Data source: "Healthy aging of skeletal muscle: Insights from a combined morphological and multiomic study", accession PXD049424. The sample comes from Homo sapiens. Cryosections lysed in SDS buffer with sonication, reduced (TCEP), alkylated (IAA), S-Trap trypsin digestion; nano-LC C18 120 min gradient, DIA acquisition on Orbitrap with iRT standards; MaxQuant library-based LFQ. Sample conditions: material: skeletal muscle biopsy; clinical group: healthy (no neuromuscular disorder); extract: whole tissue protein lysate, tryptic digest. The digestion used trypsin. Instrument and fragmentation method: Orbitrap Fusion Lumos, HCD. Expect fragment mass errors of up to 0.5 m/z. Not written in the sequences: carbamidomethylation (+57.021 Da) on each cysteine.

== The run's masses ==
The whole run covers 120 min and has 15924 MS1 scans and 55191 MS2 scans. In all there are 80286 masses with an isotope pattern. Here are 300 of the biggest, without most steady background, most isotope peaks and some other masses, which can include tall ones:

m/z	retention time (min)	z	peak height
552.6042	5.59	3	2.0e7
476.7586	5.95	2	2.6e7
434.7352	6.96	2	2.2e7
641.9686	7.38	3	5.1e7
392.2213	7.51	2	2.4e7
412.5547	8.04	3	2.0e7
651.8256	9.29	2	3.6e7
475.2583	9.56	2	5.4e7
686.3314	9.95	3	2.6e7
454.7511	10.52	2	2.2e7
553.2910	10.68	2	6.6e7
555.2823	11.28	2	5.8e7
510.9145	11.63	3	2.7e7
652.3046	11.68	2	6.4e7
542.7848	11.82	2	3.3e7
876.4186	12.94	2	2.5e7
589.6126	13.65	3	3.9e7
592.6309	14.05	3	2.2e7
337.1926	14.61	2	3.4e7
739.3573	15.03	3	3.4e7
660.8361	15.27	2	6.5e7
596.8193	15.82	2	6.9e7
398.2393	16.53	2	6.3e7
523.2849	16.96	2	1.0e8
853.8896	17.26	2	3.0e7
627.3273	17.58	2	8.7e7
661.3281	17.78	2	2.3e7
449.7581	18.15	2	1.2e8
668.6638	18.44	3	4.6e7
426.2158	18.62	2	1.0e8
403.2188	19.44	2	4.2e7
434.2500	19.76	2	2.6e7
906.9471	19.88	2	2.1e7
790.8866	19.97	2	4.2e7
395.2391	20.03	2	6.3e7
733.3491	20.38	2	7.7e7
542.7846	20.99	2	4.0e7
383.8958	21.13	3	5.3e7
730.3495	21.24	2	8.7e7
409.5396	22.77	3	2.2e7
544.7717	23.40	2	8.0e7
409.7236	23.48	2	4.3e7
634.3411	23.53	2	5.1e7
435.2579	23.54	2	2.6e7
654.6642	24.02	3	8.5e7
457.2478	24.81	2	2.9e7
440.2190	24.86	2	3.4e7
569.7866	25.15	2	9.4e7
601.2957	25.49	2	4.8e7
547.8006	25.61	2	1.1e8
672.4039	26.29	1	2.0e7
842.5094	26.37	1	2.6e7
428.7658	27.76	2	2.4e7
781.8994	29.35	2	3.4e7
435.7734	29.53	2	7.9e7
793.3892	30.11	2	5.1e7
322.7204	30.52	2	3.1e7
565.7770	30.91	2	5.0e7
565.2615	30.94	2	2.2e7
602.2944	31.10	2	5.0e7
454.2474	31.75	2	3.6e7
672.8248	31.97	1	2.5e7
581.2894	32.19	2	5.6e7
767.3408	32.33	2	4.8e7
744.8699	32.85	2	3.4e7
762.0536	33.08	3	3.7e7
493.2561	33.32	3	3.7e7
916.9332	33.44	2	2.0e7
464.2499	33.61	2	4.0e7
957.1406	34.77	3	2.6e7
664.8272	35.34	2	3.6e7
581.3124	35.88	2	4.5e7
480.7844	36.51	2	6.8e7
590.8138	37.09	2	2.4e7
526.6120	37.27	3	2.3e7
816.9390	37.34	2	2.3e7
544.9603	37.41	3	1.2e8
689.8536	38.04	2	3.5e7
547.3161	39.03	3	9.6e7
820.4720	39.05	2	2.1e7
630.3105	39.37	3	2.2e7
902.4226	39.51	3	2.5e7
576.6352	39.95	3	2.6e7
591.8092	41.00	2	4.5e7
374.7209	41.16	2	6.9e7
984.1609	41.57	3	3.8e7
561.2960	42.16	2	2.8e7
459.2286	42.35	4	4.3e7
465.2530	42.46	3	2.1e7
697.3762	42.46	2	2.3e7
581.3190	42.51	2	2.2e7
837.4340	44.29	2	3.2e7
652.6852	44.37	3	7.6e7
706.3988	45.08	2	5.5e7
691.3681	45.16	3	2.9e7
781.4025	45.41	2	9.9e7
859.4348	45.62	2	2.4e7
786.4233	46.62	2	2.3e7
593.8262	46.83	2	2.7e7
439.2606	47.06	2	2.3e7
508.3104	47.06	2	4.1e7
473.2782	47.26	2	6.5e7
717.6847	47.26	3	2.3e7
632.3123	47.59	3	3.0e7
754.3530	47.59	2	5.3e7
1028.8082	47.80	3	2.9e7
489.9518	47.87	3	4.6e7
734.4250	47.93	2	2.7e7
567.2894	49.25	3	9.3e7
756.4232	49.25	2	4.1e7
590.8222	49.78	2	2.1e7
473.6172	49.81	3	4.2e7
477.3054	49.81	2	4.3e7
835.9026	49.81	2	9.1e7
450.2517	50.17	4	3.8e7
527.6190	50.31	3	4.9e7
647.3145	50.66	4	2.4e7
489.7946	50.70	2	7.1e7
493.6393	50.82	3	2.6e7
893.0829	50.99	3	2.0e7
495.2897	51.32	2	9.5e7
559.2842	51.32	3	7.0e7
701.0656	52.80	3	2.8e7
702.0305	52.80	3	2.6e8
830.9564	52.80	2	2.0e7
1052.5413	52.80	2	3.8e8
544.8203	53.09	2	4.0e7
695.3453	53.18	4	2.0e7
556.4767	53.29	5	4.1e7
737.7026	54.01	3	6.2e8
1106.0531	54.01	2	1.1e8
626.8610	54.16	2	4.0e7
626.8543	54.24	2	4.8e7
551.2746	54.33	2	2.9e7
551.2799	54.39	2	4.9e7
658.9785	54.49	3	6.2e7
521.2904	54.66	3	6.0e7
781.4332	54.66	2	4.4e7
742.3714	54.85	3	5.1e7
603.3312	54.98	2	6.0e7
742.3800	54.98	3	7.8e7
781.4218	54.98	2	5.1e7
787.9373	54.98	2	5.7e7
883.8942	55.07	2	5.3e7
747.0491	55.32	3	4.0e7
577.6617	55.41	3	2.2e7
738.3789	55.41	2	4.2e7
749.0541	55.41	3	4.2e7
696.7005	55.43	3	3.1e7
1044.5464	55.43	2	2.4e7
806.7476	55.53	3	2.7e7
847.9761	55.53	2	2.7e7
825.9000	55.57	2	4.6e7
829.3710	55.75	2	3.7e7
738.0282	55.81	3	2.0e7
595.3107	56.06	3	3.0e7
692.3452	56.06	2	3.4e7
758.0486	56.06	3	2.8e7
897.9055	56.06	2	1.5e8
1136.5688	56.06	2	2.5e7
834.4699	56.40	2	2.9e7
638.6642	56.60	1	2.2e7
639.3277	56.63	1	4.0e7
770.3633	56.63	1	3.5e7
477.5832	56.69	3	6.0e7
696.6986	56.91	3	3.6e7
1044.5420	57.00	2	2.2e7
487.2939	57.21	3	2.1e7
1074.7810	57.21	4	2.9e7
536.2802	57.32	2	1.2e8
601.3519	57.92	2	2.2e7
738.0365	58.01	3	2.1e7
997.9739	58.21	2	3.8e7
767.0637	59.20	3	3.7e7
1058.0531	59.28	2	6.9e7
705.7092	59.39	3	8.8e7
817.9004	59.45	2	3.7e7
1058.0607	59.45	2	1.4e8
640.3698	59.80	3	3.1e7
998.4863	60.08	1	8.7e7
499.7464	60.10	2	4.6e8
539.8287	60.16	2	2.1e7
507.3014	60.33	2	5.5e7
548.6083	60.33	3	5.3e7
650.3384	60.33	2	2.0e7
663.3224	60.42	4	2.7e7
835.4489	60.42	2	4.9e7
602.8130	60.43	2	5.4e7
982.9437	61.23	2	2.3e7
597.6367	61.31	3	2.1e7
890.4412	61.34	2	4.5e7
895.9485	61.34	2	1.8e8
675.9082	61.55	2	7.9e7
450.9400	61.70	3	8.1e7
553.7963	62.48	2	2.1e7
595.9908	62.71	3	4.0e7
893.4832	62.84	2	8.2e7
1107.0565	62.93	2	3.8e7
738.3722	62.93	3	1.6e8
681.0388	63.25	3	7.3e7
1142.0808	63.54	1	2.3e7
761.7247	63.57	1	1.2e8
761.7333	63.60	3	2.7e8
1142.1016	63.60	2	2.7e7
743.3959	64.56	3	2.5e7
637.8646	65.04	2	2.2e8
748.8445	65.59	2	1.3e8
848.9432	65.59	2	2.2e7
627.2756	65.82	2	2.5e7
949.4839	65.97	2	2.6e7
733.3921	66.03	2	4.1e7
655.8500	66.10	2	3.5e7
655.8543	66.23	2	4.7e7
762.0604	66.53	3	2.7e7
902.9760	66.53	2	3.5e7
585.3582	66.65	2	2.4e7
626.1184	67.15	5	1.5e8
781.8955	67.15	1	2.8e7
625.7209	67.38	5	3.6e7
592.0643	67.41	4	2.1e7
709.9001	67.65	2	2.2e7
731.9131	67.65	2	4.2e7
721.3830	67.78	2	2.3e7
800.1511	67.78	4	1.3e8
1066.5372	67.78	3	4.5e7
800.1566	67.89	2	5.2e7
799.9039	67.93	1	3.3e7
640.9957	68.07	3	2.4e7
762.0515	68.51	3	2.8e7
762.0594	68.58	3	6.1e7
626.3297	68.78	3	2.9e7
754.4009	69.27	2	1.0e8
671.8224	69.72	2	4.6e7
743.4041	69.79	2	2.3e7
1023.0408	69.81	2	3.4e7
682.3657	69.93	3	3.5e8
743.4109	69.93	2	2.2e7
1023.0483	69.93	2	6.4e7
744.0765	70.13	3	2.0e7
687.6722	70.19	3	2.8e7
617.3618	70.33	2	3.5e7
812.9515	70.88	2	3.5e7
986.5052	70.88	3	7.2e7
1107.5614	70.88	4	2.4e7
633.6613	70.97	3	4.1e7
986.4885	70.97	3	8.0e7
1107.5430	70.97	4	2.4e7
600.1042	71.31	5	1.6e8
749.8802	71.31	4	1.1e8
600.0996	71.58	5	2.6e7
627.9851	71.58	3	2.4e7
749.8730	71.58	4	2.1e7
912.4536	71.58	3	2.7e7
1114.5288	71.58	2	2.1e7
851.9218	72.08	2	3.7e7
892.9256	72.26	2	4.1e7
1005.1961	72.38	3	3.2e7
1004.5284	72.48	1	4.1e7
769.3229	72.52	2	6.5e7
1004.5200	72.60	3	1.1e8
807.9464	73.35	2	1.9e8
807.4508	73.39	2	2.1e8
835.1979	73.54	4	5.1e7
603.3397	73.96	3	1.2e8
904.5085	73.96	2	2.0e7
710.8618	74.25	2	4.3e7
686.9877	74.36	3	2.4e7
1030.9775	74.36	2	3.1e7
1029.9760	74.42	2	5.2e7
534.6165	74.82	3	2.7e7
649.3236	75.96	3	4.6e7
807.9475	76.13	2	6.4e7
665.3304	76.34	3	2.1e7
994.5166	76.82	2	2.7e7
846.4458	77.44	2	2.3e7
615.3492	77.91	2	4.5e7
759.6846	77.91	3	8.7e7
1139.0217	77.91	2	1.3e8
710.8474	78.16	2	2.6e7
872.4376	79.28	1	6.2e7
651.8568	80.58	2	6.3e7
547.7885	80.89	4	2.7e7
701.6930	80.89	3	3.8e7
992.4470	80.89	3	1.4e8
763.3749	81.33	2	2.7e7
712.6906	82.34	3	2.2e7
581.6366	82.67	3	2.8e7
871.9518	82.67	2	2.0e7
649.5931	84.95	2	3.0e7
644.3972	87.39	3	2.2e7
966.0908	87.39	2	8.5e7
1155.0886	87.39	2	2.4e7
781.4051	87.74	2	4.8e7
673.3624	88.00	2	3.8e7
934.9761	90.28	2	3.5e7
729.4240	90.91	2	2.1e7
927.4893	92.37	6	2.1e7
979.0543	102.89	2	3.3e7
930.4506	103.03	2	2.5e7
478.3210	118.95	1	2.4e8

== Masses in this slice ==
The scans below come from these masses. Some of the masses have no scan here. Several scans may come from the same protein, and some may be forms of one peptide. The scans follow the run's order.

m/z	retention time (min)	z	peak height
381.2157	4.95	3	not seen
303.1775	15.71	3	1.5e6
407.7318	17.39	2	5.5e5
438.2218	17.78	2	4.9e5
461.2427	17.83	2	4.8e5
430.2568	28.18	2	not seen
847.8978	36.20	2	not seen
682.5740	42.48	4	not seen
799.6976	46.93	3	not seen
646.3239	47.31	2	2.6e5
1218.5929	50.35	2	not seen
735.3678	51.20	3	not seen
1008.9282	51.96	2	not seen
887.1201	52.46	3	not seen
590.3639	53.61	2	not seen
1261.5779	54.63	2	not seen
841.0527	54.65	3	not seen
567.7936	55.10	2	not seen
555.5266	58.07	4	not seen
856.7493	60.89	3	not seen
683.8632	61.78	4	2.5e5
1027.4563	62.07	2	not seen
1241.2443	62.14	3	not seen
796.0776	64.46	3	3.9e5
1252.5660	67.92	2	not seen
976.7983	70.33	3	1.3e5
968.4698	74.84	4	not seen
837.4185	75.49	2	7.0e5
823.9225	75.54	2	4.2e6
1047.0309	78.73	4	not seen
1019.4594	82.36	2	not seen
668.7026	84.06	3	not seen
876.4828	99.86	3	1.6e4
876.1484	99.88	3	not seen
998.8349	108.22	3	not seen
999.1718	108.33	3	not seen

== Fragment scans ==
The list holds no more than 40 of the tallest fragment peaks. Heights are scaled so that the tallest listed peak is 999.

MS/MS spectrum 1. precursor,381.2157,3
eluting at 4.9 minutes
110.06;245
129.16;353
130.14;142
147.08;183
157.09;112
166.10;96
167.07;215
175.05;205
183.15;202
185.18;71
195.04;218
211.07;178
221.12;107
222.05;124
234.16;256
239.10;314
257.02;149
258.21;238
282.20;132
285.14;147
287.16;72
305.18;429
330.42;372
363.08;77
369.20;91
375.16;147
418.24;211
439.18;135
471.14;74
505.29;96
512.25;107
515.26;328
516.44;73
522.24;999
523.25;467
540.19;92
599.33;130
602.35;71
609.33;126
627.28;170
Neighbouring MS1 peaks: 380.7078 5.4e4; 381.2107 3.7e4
Annotation:
* 129.16 = b2 or y1-H2O
* 147.08 = y1
* 234.16 = y2
* 258.21 = y5 2+
* 285.14 = b3
* 287.16 = y3-H2O
* 305.18 = y3
* 363.08 = b8 2+
* 375.16 = parent-H2O 3+
* 418.24 = y4
* 439.18 = b5
* 515.26 = y5
* 516.44 = y5 iso1
* 522.24 = b6-H2O
* 523.25 = b6-H2O iso1
* 540.19 = b6
* 602.35 = y6
* 609.33 = b7-H2O
* 627.28 = b7
Rank 1: AGRPGTSPLASK [confident, 99%]

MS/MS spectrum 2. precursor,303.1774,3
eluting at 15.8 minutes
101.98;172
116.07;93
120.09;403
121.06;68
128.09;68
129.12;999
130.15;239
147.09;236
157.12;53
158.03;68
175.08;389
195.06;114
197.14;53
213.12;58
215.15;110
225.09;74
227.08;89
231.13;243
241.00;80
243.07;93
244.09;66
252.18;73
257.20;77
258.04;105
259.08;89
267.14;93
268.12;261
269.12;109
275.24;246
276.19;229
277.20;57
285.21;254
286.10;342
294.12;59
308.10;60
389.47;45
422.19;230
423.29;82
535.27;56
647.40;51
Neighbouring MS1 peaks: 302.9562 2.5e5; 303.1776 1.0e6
Annotation:
* 101.98 = a1
* 129.12 = y1-H2O
* 147.09 = y1
* 231.13 = a2
* 241.00 = b2-H2O
* 243.07 = y2-NH3
* 268.12 = b4 2+
* 422.19 = b3
* 423.29 = b3 iso1
* 535.27 = b4
Rank 1: EEYLLLK [fairly confident, 85%]

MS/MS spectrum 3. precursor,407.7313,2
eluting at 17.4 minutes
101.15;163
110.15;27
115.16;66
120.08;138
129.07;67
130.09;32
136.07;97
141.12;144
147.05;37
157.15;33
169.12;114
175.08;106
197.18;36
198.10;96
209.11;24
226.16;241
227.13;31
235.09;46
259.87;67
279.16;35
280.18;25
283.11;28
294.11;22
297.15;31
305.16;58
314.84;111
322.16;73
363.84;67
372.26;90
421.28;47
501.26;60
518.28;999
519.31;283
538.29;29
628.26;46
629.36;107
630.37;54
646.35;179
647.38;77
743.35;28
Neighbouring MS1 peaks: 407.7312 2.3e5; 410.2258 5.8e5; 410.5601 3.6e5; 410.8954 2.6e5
Annotation:
* 120.08 = imm F
* 141.12 = a2
* 157.15 = y1-H2O
* 169.12 = b2
* 175.08 = y1
* 279.16 = b3-H2O
* 297.15 = b3
* 305.16 = y2-NH3
* 322.16 = y2
* 372.26 = y6 2+
* 421.28 = y3
* 501.26 = y4-NH3
* 518.28 = y4
* 519.31 = y4 iso1
* 629.36 = y5-NH3
* 630.37 = y5-NH3 iso1
* 646.35 = y5
* 647.38 = y5 iso1
* 743.35 = y6
Rank 1: APQPVFR [confident, 99%]

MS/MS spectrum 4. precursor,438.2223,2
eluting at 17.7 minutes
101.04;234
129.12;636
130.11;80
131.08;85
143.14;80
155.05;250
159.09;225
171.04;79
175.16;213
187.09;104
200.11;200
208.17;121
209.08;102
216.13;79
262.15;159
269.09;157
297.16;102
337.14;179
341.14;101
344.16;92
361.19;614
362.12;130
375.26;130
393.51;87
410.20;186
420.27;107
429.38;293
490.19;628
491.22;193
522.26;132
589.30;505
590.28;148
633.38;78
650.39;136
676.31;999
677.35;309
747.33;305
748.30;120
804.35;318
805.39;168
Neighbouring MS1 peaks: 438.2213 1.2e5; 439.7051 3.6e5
Annotation:
* 101.04 = a2
* 129.12 = b2
* 159.09 = imm W
* 175.16 = y1
* 200.11 = b3
* 269.09 = b4-H2O
* 344.16 = y2-NH3
* 361.19 = y2
* 362.12 = y2 iso1
* 429.38 = parent-H2O 2+
* 490.19 = y3
* 491.22 = y3 iso1
* 589.30 = y4
* 590.28 = y4 iso1
* 676.31 = y5
* 677.35 = y5 iso1
* 747.33 = y6
* 748.30 = y6 iso1
* 804.35 = y7
* 805.39 = y7 iso1
Rank 1: AGASVEWR [confident, 99%]

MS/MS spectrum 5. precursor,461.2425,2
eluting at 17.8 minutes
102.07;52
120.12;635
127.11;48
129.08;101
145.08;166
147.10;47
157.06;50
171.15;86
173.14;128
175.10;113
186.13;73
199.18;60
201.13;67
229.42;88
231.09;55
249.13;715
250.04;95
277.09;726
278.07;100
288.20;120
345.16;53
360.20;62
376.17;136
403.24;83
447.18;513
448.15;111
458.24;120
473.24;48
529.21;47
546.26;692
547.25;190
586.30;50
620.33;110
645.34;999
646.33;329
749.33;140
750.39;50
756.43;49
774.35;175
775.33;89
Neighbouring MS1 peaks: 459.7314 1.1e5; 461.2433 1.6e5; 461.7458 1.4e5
Annotation:
* 157.06 = y1-H2O
* 175.10 = y1
* 249.13 = a2
* 277.09 = b2
* 360.20 = y3
* 376.17 = b3
* 447.18 = y4
* 448.15 = y4 iso1
* 529.21 = y5-NH3
* 546.26 = y5
* 547.25 = y5 iso1
* 645.34 = y6
* 646.33 = y6 iso1
* 756.43 = y7-H2O
* 774.35 = y7
* 775.33 = y7 iso1
Rank 1: FEVVSQGR [confident, 99%]

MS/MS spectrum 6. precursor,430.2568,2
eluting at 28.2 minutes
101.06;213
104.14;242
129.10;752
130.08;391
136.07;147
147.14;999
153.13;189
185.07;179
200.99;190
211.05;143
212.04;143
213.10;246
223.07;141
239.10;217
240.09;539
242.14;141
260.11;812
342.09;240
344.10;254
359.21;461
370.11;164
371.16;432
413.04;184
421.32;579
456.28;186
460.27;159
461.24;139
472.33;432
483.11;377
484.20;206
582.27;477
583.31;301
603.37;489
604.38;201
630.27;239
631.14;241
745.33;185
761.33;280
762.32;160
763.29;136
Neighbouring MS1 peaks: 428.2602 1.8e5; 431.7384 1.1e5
Annotation:
* 101.06 = a1
* 104.14 = imm M
* 129.10 = y1-H2O
* 147.14 = y1
* 239.10 = b2-H2O
* 240.09 = b2-NH3
* 242.14 = y2-H2O
* 260.11 = y2
* 359.21 = y3
* 370.11 = b3-H2O
* 371.16 = b3-NH3
* 421.32 = parent-H2O 2+
* 472.33 = y4
* 582.27 = b5-H2O
* 603.37 = y5
* 604.38 = y5 iso1
Rank 1: QQMLVIK [confident, 99%]

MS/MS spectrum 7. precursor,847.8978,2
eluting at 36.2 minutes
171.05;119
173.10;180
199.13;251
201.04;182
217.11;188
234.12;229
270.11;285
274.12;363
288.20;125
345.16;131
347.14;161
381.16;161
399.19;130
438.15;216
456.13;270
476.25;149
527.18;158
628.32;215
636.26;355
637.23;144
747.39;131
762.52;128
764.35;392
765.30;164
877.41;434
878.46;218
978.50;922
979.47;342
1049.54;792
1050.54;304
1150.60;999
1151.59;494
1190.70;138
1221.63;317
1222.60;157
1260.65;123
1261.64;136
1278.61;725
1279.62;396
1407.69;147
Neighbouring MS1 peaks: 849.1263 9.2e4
Annotation:
* 173.10 = a2
* 201.04 = b2
* 217.11 = y2-NH3
* 234.12 = y2
* 270.11 = b3-H2O
* 288.20 = b3
* 347.14 = y3
* 399.19 = b4-H2O
* 456.13 = b5-H2O
* 476.25 = y4
* 527.18 = b6-H2O
* 628.32 = b7-H2O
* 636.26 = y5
* 637.23 = y5 iso1
* 747.39 = y6-NH3
* 764.35 = y6
* 765.30 = y6 iso1
* 877.41 = y7
* 878.46 = y7 iso1
* 978.50 = y8
* 979.47 = y8 iso1
* 1049.54 = y9
* 1050.54 = y9 iso1
* 1150.60 = y10
* 1151.59 = y10 iso1
* 1221.63 = y11
* 1222.60 = y11 iso1
* 1260.65 = y12-H2O
* 1261.64 = y12-NH3
* 1278.61 = y12
* 1279.62 = y12 iso1
* 1407.69 = y13
Rank 1: EASEGATATLQCELSK [confident, 99%]

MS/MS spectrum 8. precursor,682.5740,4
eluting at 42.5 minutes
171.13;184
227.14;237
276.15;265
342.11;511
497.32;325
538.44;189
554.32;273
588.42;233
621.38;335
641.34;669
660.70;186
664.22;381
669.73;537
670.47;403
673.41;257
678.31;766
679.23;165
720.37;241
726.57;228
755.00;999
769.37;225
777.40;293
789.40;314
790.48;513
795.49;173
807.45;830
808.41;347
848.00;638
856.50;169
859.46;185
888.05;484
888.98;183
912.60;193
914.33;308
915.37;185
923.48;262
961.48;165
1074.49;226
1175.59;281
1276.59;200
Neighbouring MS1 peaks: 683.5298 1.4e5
Annotation:
* 171.13 = b2
* 276.15 = y2
* 588.42 = y10 2+
* 621.38 = b6 or y5
* 641.34 = y17 3+
* 678.31 = y6
* 679.23 = y6 iso1
* 720.37 = b7
* 726.57 = y12 2+
* 755.00 = y13 2+
* 777.40 = y7
* 789.40 = b8-H2O
* 790.48 = y14 2+
* 807.45 = b8
* 808.41 = b8 iso1
* 848.00 = y15 2+
* 912.60 = y16 2+
* 914.33 = y8
* 915.37 = y8 iso1
* 1074.49 = y9
* 1175.59 = y10
* 1276.59 = b13
Rank 1: GLVVHDVSPEDAGLYTCHVGSEETR [confident, 99%]

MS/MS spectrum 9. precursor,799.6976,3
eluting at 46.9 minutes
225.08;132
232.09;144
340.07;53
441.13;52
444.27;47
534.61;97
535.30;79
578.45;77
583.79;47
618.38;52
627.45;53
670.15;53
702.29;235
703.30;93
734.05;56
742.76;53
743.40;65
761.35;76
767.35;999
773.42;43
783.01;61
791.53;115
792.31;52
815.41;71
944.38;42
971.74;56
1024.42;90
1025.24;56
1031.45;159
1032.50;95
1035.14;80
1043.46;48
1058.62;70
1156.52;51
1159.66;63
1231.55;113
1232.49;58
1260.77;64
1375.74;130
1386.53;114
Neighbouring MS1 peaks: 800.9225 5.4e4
Annotation:
* 232.09 = y2
* 534.61 = b9-H3PO4 2+
* 578.45 = b10-H3PO4 2+
* 583.79 = b9 2+
* 618.38 = b10-H2O 2+
* 627.45 = b10 2+
* 702.29 = y6
* 703.30 = y6 iso1
* 742.76 = b13-H3PO4 2+
* 767.35 = parent-H3PO4 3+
* 783.01 = b13-H2O 2+
* 815.41 = y7
* 944.38 = y8
* 1031.45 = y9
* 1032.50 = y9 iso1
* 1231.55 = y11
* 1232.49 = y11 iso1
Rank 1: RMS(ph)REPTLDSISELPEEDGR [tentative, 60%]; RMSREPT(ph)LDSISELPEEDGR [doubtful, 20%]

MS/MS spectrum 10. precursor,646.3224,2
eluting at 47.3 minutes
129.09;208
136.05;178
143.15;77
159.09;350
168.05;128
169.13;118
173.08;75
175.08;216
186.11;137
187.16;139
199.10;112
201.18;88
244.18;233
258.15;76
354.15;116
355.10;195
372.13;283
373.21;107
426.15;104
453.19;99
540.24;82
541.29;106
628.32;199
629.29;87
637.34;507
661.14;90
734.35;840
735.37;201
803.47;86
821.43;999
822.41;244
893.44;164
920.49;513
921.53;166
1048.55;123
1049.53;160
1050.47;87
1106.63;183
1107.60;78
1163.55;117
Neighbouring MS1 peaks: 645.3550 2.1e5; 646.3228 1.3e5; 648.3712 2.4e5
Annotation:
* 136.05 = imm Y
* 159.09 = imm W
* 168.05 = b2-H2O
* 175.08 = y1
* 186.11 = b2
* 354.15 = b3-H2O
* 355.10 = b3-NH3
* 372.13 = b3
* 453.19 = b4-H2O
* 540.24 = b5-H2O
* 541.29 = b5-NH3
* 734.35 = y6
* 735.37 = y6 iso1
* 803.47 = y7-H2O
* 821.43 = y7
* 822.41 = y7 iso1
* 920.49 = y8
* 921.53 = y8 iso1
* 1106.63 = y9
* 1107.60 = y9 iso1
* 1163.55 = y10
Rank 1: QGWVSPAYLDR [confident, 99%]

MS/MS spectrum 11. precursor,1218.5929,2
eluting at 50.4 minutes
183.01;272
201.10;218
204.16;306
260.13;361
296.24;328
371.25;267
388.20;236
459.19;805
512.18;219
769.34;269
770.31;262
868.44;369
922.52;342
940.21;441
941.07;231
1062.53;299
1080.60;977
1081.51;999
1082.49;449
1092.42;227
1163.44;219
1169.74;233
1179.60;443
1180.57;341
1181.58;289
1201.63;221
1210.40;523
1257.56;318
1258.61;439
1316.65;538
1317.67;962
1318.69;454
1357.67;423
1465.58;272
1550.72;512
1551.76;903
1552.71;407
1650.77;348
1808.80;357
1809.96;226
Annotation:
* 183.01 = b2-H2O
* 201.10 = b2
* 260.13 = y2
* 296.24 = b3-H2O
* 371.25 = y3-NH3
* 388.20 = y3
* 459.19 = y4
* 769.34 = b8-H2O
* 868.44 = b9-H2O
* 922.52 = y8
* 940.21 = y18 2+
* 1080.60 = y10
* 1092.42 = a11
* 1179.60 = y11
* 1180.57 = y11 iso1
* 1210.40 = parent-NH3 2+
* 1257.56 = b12
* 1316.65 = y12
* 1550.72 = y14
Rank 1: VTLEDAGTVSFHVGTCSSEAQLK [fairly confident, 90%]

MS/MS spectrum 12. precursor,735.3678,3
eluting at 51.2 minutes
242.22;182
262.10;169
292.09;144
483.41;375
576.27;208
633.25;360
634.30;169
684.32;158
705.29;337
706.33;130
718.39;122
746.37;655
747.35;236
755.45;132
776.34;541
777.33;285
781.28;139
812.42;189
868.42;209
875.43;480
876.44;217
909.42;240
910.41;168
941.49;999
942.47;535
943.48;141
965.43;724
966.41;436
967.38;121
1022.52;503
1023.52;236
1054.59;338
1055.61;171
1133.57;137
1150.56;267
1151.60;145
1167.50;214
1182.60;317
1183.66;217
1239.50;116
Annotation:
* 262.10 = y2
* 576.27 = y5
* 684.32 = b6
* 705.29 = y6
* 706.33 = y6 iso1
* 755.45 = b7
* 776.34 = y7
* 777.33 = y7 iso1
* 812.42 = b8
* 875.43 = y8
* 876.44 = y8 iso1
* 909.42 = y17-H2O 2+
* 941.49 = b9
* 942.47 = b9 iso1
* 1022.52 = y9
* 1023.52 = y9 iso1
* 1054.59 = b10
* 1055.61 = b10 iso1
* 1133.57 = y10-NH3
* 1150.56 = y10
* 1151.60 = y10 iso1
* 1182.60 = b11
* 1183.66 = b11 iso1
Rank 1: RVLAEDAGEIQFVAENAESR [confident, 99%]

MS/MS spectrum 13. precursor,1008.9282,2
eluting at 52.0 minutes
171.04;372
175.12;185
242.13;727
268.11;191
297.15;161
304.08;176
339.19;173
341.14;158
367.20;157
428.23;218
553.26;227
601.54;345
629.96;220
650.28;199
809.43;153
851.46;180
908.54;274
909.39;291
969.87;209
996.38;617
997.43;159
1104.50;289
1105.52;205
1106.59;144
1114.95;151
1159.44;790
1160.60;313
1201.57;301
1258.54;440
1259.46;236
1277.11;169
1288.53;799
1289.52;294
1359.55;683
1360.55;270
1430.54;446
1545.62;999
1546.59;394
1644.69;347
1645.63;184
Annotation:
* 171.04 = b2
* 175.12 = y1
* 242.13 = b3
* 304.08 = y2
* 650.28 = y5
* 909.39 = y7
* 996.38 = y8
* 997.43 = y8 iso1
* 1159.44 = y9
* 1160.60 = y9 iso1
* 1288.53 = y10
* 1289.52 = y10 iso1
* 1359.55 = y11
* 1360.55 = y11 iso1
* 1430.54 = y12
* 1545.62 = y13
* 1546.59 = y13 iso1
* 1644.69 = y14
* 1645.63 = y14 iso1
Rank 1: GLAMVDAAEYSCVCGEER [confident, 99%]

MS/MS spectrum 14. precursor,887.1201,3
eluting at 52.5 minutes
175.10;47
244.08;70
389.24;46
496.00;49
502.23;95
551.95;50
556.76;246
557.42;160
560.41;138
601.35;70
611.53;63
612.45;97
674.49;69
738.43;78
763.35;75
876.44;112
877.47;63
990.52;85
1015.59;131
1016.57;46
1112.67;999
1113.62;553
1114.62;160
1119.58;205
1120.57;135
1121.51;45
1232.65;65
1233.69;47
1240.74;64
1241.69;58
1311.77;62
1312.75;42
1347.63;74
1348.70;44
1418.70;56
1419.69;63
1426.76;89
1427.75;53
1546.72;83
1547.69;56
Annotation:
* 175.10 = y1
* 389.24 = y3
* 496.00 = b9 2+
* 502.23 = y4 or b5-H2O
* 556.76 = y10 2+
* 560.41 = b10 2+
* 601.35 = y5
* 612.45 = y11-H2O 2+
* 674.49 = b12 2+
* 738.43 = y6
* 763.35 = b7
* 876.44 = b8
* 877.47 = b8 iso1
* 990.52 = b9
* 1015.59 = y9
* 1016.57 = y9 iso1
* 1112.67 = y10
* 1113.62 = y10 iso1
* 1119.58 = b10
* 1120.57 = b10 iso1
* 1232.65 = b11
* 1233.69 = b11 iso1
* 1347.63 = b12
* 1348.70 = b12 iso1
* 1418.70 = b13
Rank 1: TPLHANELNEIDAQ(deam)PGGYHVLTLR [leaning, 75%]; TPLHANELNEIDAQPGGYHVLTLR via the M+1 peak [doubtful, 15%]

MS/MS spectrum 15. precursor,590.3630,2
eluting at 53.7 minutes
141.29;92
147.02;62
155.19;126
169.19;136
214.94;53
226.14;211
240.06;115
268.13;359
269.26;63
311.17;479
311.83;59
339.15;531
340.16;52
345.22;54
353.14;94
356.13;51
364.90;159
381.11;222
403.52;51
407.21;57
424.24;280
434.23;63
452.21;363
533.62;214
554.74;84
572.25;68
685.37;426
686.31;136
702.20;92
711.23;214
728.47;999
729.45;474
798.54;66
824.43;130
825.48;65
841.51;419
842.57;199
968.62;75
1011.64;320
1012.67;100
Annotation:
* 169.19 = b2
* 226.14 = b3
* 311.17 = a4
* 339.15 = b4
* 364.90 = y6 2+
* 434.23 = b5-H2O
* 452.21 = b5
* 554.74 = y10 2+
* 728.47 = y6
* 729.45 = y6 iso1
* 824.43 = y7-NH3
* 825.48 = y7-NH3 iso1
* 841.51 = y7
* 842.57 = y7 iso1
* 1011.64 = y9
* 1012.67 = y9 iso1
Rank 1: APGIIPR(cit)ISVR [fairly confident, 90%]

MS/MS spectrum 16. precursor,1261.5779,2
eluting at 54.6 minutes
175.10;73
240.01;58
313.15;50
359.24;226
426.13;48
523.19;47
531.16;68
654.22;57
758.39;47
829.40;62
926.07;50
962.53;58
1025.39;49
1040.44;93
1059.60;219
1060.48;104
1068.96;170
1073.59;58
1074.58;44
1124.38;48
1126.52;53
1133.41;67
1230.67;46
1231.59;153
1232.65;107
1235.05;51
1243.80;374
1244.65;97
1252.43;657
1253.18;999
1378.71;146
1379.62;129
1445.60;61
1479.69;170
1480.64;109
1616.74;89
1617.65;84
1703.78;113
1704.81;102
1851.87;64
Annotation:
* 175.10 = y1
* 240.01 = b2-NH3
* 359.24 = y3
* 426.13 = b4-NH3
* 523.19 = b5-NH3
* 531.16 = y5
* 654.22 = b6-NH3
* 758.39 = y7
* 829.40 = y8
* 926.07 = y17 2+
* 1025.39 = b9-NH3
* 1040.44 = y19 2+
* 1059.60 = y10
* 1060.48 = y10 iso1
* 1068.96 = y20 2+
* 1126.52 = b10-NH3
* 1231.59 = y12
* 1232.65 = y12 iso1
* 1252.43 = parent-H2O 2+
* 1378.71 = y13
* 1379.62 = y13 iso1
* 1445.60 = b13-NH3
* 1479.69 = y14
* 1480.64 = y14 iso1
* 1616.74 = y15
* 1617.65 = y15 iso1
* 1703.78 = y16
* 1704.81 = y16 iso1
Rank 1: QQEGPMFSHTFGDTEAQVGDALR via the M+1 peak [confident, 99%]

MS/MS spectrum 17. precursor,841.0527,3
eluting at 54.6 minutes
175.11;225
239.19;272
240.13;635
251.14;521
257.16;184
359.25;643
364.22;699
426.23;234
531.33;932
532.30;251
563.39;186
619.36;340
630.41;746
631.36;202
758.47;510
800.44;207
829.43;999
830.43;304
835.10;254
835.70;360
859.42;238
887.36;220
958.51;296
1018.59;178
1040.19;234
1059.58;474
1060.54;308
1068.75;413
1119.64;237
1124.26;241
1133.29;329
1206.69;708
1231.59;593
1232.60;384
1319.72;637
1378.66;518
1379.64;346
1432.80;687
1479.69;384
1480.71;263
Annotation:
* 175.11 = y1
* 239.19 = b2-H2O
* 240.13 = b2-NH3
* 257.16 = b2
* 359.25 = y3
* 426.23 = b4-NH3
* 531.33 = y5
* 532.30 = y5 iso1
* 630.41 = y6
* 631.36 = y6 iso1
* 758.47 = y7
* 829.43 = y8
* 830.43 = y8 iso1
* 835.10 = parent-H2O 3+
* 887.36 = b8-H2O
* 958.51 = y9
* 1040.19 = y19 2+
* 1059.58 = y10
* 1060.54 = y10 iso1
* 1068.75 = y20 2+
* 1124.26 = y21-H2O 2+
* 1133.29 = y21 2+
* 1231.59 = y12
* 1232.60 = y12 iso1
* 1378.66 = y13
* 1379.64 = y13 iso1
* 1479.69 = y14
* 1480.71 = y14 iso1
Rank 1: QQEGPMFSHTFGDTEAQVGDALR [confident, 99%]

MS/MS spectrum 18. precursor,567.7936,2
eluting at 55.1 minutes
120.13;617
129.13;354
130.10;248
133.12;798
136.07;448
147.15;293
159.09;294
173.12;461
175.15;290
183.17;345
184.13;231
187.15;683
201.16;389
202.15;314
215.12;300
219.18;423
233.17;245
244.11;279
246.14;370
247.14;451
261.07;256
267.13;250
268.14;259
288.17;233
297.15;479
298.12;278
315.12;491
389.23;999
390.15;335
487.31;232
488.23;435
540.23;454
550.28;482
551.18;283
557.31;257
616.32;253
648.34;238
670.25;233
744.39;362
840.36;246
Annotation:
* 129.13 = y1-H2O
* 147.15 = y1
* 246.14 = y2
* 616.32 = y6
Rank 1: KM(ox)GADLLGSVQ [tentative, 40%]; GTSQLAEGATAK via the M+1 peak [doubtful, 20%]; EMEELLDKK [doubtful, 15%]

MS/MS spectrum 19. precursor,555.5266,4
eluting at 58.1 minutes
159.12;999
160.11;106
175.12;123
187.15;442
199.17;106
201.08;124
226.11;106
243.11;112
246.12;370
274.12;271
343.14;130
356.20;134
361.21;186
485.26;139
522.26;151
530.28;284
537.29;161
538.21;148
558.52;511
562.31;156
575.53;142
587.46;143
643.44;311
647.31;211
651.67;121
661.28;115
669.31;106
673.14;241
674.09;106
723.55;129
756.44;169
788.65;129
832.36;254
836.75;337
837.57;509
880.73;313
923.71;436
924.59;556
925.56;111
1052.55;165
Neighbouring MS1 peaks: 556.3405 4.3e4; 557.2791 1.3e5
Annotation:
* 159.12 = imm W
* 187.15 = b2
* 243.11 = y2-NH3
* 361.21 = y6 2+
* 522.26 = y4
* 558.52 = y15 3+
* 575.53 = b11-H2O 2+
* 587.46 = y16 3+
* 651.67 = y11 2+
* 788.65 = y14 2+
* 836.75 = y15 2+ or y7
* 880.73 = y16 2+
* 923.71 = y17 2+
* 1052.55 = y9
Rank 1: VSWSSPMAAHLSEDAKDFIK [confident, 99%]

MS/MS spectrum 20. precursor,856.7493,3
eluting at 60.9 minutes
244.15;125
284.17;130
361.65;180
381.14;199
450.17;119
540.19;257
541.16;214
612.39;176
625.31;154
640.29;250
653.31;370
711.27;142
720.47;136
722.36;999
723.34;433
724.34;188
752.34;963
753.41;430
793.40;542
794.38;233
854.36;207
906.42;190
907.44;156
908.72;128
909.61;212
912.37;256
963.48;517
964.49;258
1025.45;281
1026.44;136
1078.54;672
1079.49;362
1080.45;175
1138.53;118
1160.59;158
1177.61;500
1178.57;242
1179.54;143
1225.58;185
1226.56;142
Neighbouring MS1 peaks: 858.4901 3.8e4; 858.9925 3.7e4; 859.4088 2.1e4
Annotation:
* 361.65 = y6 2+
* 540.19 = b4
* 625.31 = y5
* 653.31 = b5
* 722.36 = y6
* 723.34 = y6 iso1
* 752.34 = b6
* 753.41 = b6 iso1
* 793.40 = y7
* 794.38 = y7 iso1
* 906.42 = y8 or b8
* 963.48 = y9
* 964.49 = y9 iso1
* 1078.54 = y10
* 1160.59 = y11-NH3
* 1177.61 = y11
* 1178.57 = y11 iso1
Rank 1: LCHELVPGPECVVDGLAPGETYR [confident, 99%]

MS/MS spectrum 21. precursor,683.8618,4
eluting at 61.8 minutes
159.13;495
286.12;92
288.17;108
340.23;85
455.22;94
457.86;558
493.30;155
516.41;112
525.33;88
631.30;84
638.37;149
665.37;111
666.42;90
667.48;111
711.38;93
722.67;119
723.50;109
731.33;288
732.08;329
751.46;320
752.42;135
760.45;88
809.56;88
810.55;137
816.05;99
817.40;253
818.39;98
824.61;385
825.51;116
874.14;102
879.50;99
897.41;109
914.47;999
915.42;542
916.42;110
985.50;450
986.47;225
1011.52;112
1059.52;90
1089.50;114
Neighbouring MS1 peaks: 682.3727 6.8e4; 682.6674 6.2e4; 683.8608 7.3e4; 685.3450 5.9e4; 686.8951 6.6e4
Annotation:
* 159.13 = imm W
* 286.12 = b2
* 288.17 = y2
* 457.86 = y8 2+
* 493.30 = y9 2+
* 516.41 = y4
* 525.33 = b5
* 631.30 = y5
* 638.37 = b6
* 667.48 = b12 2+
* 731.33 = b13 2+
* 751.46 = b7
* 752.42 = b7 iso1
* 760.45 = y6
* 817.40 = y7
* 818.39 = y7 iso1
* 824.61 = b14 2+
* 874.14 = b15 2+
* 879.50 = b8
* 897.41 = y8-NH3
* 914.47 = y8
* 915.42 = y8 iso1
* 985.50 = y9
Rank 1: ERPAAIIKPLEDQWVAPGEDVELR via the M+1 peak [tentative, 60%]; ERPAAIIKPLEDQ(deam)WVAPGEDVELR [doubtful, 25%]

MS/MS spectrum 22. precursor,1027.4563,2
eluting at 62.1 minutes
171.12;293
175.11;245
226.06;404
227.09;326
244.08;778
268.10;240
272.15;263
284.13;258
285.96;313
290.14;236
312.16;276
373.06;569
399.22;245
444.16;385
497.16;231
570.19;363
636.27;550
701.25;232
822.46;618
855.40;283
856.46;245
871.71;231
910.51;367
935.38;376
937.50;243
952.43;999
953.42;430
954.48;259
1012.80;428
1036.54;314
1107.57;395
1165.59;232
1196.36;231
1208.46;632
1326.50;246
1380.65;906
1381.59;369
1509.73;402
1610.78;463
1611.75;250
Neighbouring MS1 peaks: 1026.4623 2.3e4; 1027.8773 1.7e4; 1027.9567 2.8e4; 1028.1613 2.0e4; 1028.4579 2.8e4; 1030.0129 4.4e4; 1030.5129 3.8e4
Annotation:
* 226.06 = b2-H2O
* 244.08 = b2
* 373.06 = b3
* 444.16 = b4
* 636.27 = y5
* 822.46 = y6
* 935.38 = y7
* 1036.54 = y8
* 1107.57 = y9
* 1208.46 = y10
* 1380.65 = y12
* 1381.59 = y12 iso1
* 1509.73 = y13
* 1610.78 = y14
* 1611.75 = y14 iso1
Rank 1: NEEATEGDTATLWCELSK [confident, 99%]

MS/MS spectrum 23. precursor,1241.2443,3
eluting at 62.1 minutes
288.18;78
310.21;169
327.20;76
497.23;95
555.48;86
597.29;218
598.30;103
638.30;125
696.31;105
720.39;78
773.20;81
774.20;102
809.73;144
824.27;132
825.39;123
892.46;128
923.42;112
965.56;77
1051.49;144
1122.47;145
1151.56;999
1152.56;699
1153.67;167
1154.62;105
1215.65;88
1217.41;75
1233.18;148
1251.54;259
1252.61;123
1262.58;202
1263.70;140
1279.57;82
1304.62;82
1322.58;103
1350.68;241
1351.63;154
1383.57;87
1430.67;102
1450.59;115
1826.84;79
Annotation:
* 310.21 = y2
* 327.20 = b3-H2O
* 597.29 = y4
* 598.30 = y4 iso1
* 696.31 = y5
* 824.27 = b7
* 825.39 = y6
* 892.46 = b17 2+
* 923.42 = b8
* 1051.49 = b9
* 1122.47 = b10
* 1151.56 = y9
* 1152.56 = y9 iso1
* 1251.54 = b11
* 1252.61 = b11 iso1
* 1262.58 = y10-NH3
* 1263.70 = y10-NH3 iso1
* 1279.57 = y10
* 1304.62 = b12-H2O
* 1322.58 = b12
* 1350.68 = y11
Rank 1: EQSVHNEVQAEAGTTAMLSCEVAQPQTEVTWYK [fairly confident, 90%]

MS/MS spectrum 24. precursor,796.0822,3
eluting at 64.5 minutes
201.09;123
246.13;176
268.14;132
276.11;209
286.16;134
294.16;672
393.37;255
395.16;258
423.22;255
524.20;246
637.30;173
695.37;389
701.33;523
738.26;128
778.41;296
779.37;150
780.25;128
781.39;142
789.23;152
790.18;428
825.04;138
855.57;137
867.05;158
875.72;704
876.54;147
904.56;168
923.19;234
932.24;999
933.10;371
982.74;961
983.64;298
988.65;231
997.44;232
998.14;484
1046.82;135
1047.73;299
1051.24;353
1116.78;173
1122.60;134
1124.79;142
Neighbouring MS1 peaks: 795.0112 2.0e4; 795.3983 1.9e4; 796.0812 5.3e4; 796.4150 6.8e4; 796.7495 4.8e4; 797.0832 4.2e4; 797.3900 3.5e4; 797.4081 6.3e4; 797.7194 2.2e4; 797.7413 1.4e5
Annotation:
* 268.14 = b3-H2O
* 276.11 = y2-H2O
* 286.16 = b3
* 294.16 = y2
* 393.37 = y3
* 395.16 = a4
* 423.22 = b4
* 524.20 = y4 or b5
* 637.30 = y5 or b6
* 701.33 = y19 3+
* 738.26 = b7
* 781.39 = y7
* 790.18 = parent-H2O 3+
* 825.04 = y15 2+
* 875.72 = y16 2+ or b17 2+
* 923.19 = b18-H2O 2+ or y17-H2O 2+
* 932.24 = y17 2+ or b18 2+
* 982.74 = y18 2+
* 988.65 = b19-H2O 2+
* 997.44 = b19 2+
* 1046.82 = b20 2+
* 1051.24 = y19 2+
* 1116.78 = y20 2+
* 1122.60 = y10
Rank 1: GPMHTLTLSGLRPEDSGLMVFK [confident, 99%]

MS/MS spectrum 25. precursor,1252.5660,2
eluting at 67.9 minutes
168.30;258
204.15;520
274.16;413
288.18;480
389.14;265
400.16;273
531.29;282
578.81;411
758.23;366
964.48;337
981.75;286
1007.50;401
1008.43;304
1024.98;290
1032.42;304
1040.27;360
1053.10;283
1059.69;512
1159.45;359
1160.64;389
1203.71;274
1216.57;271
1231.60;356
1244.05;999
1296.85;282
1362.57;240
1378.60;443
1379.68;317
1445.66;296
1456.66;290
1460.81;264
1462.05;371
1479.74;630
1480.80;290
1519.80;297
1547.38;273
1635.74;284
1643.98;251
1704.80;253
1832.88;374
Relative to scan 17, the neutral mass is about 17.02 Da lighter. The peaks in common include that scan's y5, y7, y10, y12, y13, y14 and y19 2+.
Annotation:
* 288.18 = y2
* 531.29 = y5
* 758.23 = y7
* 1007.50 = b9-H2O
* 1008.43 = b9-H2O iso1
* 1040.27 = y19 2+
* 1059.69 = y10
* 1231.60 = y12
* 1378.60 = y13
* 1379.68 = y13 iso1
* 1445.66 = b13
* 1479.74 = y14
* 1480.80 = y14 iso1
Rank 1: (pyro)-QQEGPMFSHTFGDTEAQVGDALR [fairly confident, 90%]

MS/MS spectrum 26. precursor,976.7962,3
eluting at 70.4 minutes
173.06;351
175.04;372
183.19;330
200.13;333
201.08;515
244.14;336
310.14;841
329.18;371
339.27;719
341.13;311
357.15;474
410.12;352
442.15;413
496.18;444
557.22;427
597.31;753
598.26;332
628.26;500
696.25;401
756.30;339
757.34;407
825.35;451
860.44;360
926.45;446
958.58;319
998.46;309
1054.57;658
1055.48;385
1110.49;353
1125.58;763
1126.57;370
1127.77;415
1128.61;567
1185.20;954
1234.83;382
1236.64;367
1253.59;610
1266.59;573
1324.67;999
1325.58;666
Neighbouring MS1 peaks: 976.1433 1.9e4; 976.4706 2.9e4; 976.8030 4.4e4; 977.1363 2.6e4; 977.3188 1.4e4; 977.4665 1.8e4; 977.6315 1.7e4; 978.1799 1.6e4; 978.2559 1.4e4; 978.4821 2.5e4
Annotation:
* 201.08 = a2
* 310.14 = y2
* 329.18 = a3
* 357.15 = b3
* 496.18 = y3
* 557.22 = b5
* 597.31 = y4
* 598.26 = y4 iso1
* 628.26 = b6
* 696.25 = y5
* 756.30 = b8
* 825.35 = y6
* 926.45 = y7
* 998.46 = b11-NH3 or y17-H2O 2+
* 1054.57 = y8
* 1055.48 = y8 iso1
* 1110.49 = b12-H2O
* 1125.58 = y9
* 1126.57 = y9 iso1
* 1128.61 = b12
* 1253.59 = y10
* 1324.67 = y11
* 1325.58 = y11 iso1
Rank 1: EVQAEAGASATLSCEVAQAQTEVTWYK via the M+1 peak [fairly confident, 90%]

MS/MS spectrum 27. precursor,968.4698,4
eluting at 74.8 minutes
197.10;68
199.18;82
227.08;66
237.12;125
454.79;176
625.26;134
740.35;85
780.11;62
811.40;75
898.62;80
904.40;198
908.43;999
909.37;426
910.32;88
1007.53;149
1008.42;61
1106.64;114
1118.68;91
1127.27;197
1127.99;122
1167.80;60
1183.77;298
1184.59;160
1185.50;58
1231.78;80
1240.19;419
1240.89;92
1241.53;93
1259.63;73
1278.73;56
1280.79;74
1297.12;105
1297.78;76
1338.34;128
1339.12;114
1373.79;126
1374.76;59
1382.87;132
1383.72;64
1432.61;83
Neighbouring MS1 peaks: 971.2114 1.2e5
Annotation:
* 199.18 = a2
* 227.08 = b2
* 454.79 = y8 2+
* 625.26 = y5
* 740.35 = y6
* 811.40 = y7
* 898.62 = b23 3+
* 908.43 = y8
* 909.37 = y8 iso1
* 1007.53 = y9
* 1008.42 = y9 iso1
* 1106.64 = y10
* 1127.27 = y21 2+ or b19 2+
* 1183.77 = b20 2+
* 1240.19 = b21 2+
* 1241.53 = b10-H2O
* 1259.63 = b10
* 1278.73 = y12
* 1338.34 = b23-H2O 2+
* 1382.87 = b24 2+
* 1432.61 = b25 2+
Rank 1: LLEEDDHYMINEDQQGGHQLIITAVVPADMGVYR via the M+1 peak [fairly confident, 90%]

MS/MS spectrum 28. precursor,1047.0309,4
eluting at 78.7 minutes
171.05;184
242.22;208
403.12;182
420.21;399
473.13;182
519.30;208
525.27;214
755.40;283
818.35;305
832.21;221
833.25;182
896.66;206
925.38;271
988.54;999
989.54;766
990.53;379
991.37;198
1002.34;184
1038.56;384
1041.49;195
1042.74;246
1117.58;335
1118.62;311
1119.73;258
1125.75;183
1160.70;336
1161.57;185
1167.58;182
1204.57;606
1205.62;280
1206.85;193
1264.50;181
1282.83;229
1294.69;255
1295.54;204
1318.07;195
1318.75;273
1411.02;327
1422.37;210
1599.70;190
Annotation:
* 403.12 = y3-NH3
* 420.21 = y3
* 519.30 = y4
* 832.21 = b15 2+
* 896.66 = b16 2+
* 925.38 = b8
* 988.54 = y9
* 989.54 = y9 iso1
* 1042.74 = parent-H2O 4+
* 1117.58 = y10
* 1160.70 = b22-H2O 2+
* 1204.57 = y11
* 1205.62 = y11 iso1
* 1599.70 = b29 2+
Rank 1: APQPVFREPLQSLQAEEGSTATLQCELSEPTATVVWSK [fairly confident, 90%]

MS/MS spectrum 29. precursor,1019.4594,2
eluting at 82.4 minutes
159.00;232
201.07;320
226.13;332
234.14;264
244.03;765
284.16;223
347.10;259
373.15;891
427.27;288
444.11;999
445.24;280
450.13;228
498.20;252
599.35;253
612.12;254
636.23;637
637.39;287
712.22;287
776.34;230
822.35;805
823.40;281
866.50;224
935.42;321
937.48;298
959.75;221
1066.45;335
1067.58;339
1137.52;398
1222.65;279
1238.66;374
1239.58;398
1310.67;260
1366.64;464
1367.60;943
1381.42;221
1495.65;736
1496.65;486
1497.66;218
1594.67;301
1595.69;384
Annotation:
* 159.00 = imm W
* 226.13 = b2-H2O
* 234.14 = y2
* 244.03 = b2
* 347.10 = y3
* 373.15 = b3
* 444.11 = b4
* 445.24 = b4 iso1
* 636.23 = y5
* 637.39 = y5 iso1
* 712.22 = b7-NH3
* 822.35 = y6
* 823.40 = y6 iso1
* 935.42 = y7
* 1066.45 = y8
* 1137.52 = y9
* 1238.66 = y10
* 1366.64 = y12
* 1495.65 = y13
* 1496.65 = y13 iso1
* 1594.67 = y14
Rank 1: NEEAVEGATAMLWCELSK [fairly confident, 90%]

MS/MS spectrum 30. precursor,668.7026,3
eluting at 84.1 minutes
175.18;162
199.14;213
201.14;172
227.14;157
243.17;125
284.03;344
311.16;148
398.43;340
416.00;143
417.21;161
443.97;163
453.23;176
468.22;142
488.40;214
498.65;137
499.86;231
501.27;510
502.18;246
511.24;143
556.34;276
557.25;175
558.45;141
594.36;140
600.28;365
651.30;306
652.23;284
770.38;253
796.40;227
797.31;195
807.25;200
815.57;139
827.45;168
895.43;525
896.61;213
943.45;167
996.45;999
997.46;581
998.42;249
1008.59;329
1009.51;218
Annotation:
* 175.18 = y1
* 311.16 = a4
* 498.65 = y10 2+
* 501.27 = y5
* 600.28 = y6
* 770.38 = y8
* 796.40 = b9
* 895.43 = b10
* 896.61 = b10 iso1
* 996.45 = y10
* 997.46 = y10 iso1
* 1008.59 = b11
* 1009.51 = b11 iso1
Rank 1: APAVPVGFGVIPEGLVGPGDR [fairly confident, 90%]

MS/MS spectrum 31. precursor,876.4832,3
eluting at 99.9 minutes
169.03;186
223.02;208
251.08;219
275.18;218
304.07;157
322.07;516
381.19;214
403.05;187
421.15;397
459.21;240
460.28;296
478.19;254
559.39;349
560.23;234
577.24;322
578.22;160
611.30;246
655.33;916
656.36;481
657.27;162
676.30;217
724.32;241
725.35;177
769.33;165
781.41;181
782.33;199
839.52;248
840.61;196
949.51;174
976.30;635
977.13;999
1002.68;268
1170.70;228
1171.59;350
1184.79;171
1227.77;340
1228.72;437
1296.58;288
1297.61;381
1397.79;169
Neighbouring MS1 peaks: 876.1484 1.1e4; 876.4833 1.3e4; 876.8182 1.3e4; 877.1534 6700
Annotation:
* 223.02 = a2
* 251.08 = b2
* 275.18 = y2
* 304.07 = b3-H2O
* 322.07 = b3
* 421.15 = b4
* 459.21 = y4
* 577.24 = b6
* 578.22 = b6 iso1
* 655.33 = y6
* 656.36 = y6 iso1
* 676.30 = b7
* 839.52 = y8
* 976.30 = y19 2+
* 1002.68 = y9
* 1170.70 = y11
* 1227.77 = y12
* 1397.79 = y14
Rank 1: SYAVVGVPPDIMGIGPAYAIPVALQK via the M+1 peak [fairly confident, 90%]

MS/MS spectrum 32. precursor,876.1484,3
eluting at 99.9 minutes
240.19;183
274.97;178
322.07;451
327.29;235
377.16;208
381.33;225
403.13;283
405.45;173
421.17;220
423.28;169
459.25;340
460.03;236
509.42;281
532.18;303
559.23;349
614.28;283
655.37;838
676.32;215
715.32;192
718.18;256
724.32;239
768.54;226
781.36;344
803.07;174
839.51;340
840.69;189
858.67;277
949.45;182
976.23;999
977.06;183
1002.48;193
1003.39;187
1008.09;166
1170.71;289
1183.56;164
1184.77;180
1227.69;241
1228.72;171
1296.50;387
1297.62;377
Annotation:
* 322.07 = b3
* 403.13 = b4-H2O
* 421.17 = b4
* 459.25 = y4
* 559.23 = b6-H2O
* 614.28 = y12 2+
* 655.37 = y6
* 676.32 = b7
* 768.54 = y7 or b16-H2O 2+
* 839.51 = y8
* 840.69 = y8 iso1
* 976.23 = y19 2+
* 1002.48 = y9
* 1170.71 = y11
* 1227.69 = y12
* 1228.72 = y12 iso1
Rank 1: SYAVVGVPPDIMGIGPAYAIPVALQK [fairly confident, 90%]

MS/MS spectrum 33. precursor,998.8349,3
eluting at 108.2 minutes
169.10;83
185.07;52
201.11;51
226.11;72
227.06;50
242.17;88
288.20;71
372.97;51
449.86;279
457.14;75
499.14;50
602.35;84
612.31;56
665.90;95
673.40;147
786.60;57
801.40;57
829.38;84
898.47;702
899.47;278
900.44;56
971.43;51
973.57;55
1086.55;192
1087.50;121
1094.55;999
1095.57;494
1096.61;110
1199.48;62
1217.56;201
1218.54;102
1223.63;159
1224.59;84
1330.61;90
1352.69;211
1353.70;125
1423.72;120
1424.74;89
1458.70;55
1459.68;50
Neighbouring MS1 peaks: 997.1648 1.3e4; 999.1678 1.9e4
Annotation:
* 288.20 = y2
* 449.86 = y8 2+
* 499.14 = y9 2+
* 602.35 = y5
* 665.90 = b13 2+
* 673.40 = y6
* 786.60 = b15 2+
* 801.40 = y7
* 898.47 = y8
* 899.47 = y8 iso1
* 971.43 = b10
* 1086.55 = b11
* 1087.50 = b11 iso1
* 1094.55 = y10
* 1095.57 = y10 iso1
* 1199.48 = b12-H2O
* 1217.56 = b12
* 1218.54 = b12 iso1
* 1223.63 = y11
* 1224.59 = y11 iso1
* 1330.61 = b13
* 1352.69 = y12
* 1353.70 = y12 iso1
* 1423.72 = y13
* 1424.74 = y13 iso1
* 1458.70 = b14
* 1459.68 = b14 iso1
Rank 1: LLGSDGSPLMDMLQLAEEPVPQAGQELR [confident, 99%]

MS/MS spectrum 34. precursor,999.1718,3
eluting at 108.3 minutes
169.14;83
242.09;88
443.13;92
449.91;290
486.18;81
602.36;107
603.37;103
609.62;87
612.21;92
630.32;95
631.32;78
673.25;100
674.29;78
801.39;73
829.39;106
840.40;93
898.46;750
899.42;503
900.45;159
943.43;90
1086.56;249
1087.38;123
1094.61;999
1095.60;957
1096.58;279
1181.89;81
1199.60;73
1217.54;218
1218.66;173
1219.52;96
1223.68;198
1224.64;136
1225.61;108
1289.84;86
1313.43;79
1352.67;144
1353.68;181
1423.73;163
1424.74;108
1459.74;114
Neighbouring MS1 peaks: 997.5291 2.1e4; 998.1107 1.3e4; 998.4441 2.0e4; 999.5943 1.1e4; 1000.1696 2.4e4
Annotation:
* 449.91 = y8 2+
* 486.18 = b5
* 602.36 = y5
* 612.21 = b7-H2O or y11 2+
* 630.32 = b7
* 673.25 = y6
* 801.39 = y7
* 840.40 = b9
* 898.46 = y8
* 899.42 = y8 iso1
* 943.43 = a10
* 1086.56 = b11
* 1087.38 = b11 iso1
* 1094.61 = y10
* 1199.60 = b12-H2O
* 1217.54 = b12
* 1218.66 = b12 iso1
* 1223.68 = y11
* 1224.64 = y11 iso1
* 1289.84 = b25 2+
* 1352.67 = y12
* 1423.73 = y13
* 1424.74 = y13 iso1
Rank 1: LLGSDGSPLMDMLQLAEEPVPQAGQELR via the M+1 peak [fairly confident, 90%]

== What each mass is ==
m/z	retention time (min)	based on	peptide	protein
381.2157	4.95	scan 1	AGRPGTSPLASK	OBSCN
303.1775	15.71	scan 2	EEYLLLK	-
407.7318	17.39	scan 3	APQPVFR	OBSCN
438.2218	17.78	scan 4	AGASVEWR	OBSCN
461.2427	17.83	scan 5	FEVVSQGR	OBSCN
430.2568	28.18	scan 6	QQMLVIK	OBSCN
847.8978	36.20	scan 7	EASEGATATLQCELSK	a variant or close relative of OBSCN
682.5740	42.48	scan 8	GLVVHDVSPEDAGLYTCHVGSEETR	OBSCN
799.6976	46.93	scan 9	RMS(ph)REPTLDSISELPEEDGR (uncertain)	OBSCN, if the peptide is right
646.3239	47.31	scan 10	QGWVSPAYLDR	OBSCN
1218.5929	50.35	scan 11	VTLEDAGTVSFHVGTCSSEAQLK	OBSCN
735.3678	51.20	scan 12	RVLAEDAGEIQFVAENAESR	OBSCN
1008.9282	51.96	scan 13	GLAMVDAAEYSCVCGEER	OBSCN
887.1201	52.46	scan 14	TPLHANELNEIDAQ(deam)PGGYHVLTLR (uncertain)	OBSCN
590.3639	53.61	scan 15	APGIIPR(cit)ISVR	ATP5F1A
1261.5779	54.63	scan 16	QQEGPMFSHTFGDTEAQVGDALR via the M+1 peak	OBSCN
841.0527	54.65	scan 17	QQEGPMFSHTFGDTEAQVGDALR	OBSCN
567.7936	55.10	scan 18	KM(ox)GADLLGSVQ (only a guess)	CLASP1 (or a close relative), if the peptide is right
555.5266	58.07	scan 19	VSWSSPMAAHLSEDAKDFIK	OBSCN
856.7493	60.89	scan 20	LCHELVPGPECVVDGLAPGETYR	OBSCN
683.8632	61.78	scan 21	ERPAAIIKPLEDQWVAPGEDVELR via the M+1 peak (uncertain)	OBSCN
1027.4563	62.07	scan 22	NEEATEGDTATLWCELSK	OBSCN
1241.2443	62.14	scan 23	EQSVHNEVQAEAGTTAMLSCEVAQPQTEVTWYK	OBSCN
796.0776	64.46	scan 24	GPMHTLTLSGLRPEDSGLMVFK	OBSCN
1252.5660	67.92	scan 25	(pyro)-QQEGPMFSHTFGDTEAQVGDALR	OBSCN
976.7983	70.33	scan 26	EVQAEAGASATLSCEVAQAQTEVTWYK via the M+1 peak	OBSCN
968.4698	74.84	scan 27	LLEEDDHYMINEDQQGGHQLIITAVVPADMGVYR via the M+1 peak	OBSCN
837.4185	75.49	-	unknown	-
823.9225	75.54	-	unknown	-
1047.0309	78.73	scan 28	APQPVFREPLQSLQAEEGSTATLQCELSEPTATVVWSK	OBSCN
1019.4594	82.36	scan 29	NEEAVEGATAMLWCELSK	OBSCN
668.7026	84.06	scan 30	APAVPVGFGVIPEGLVGPGDR	EMILIN3
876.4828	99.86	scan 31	SYAVVGVPPDIMGIGPAYAIPVALQK via the M+1 peak	ACAA1
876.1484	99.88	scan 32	SYAVVGVPPDIMGIGPAYAIPVALQK	ACAA1
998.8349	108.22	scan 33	LLGSDGSPLMDMLQLAEEPVPQAGQELR	NAPRT
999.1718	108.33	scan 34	LLGSDGSPLMDMLQLAEEPVPQAGQELR via the M+1 peak	NAPRT

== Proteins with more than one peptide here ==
- Scans 1, 3, 4, 5, 6, 7, 8, 10, 11, 12, 13, 14, 16, 17, 19, 20, 21, 22, 23, 24, 25, 26, 27, 28 and 29: 23 peptides of Obscurin (OBSCN, Q5VST9) or of its close relatives. Scan 9 may belong here too.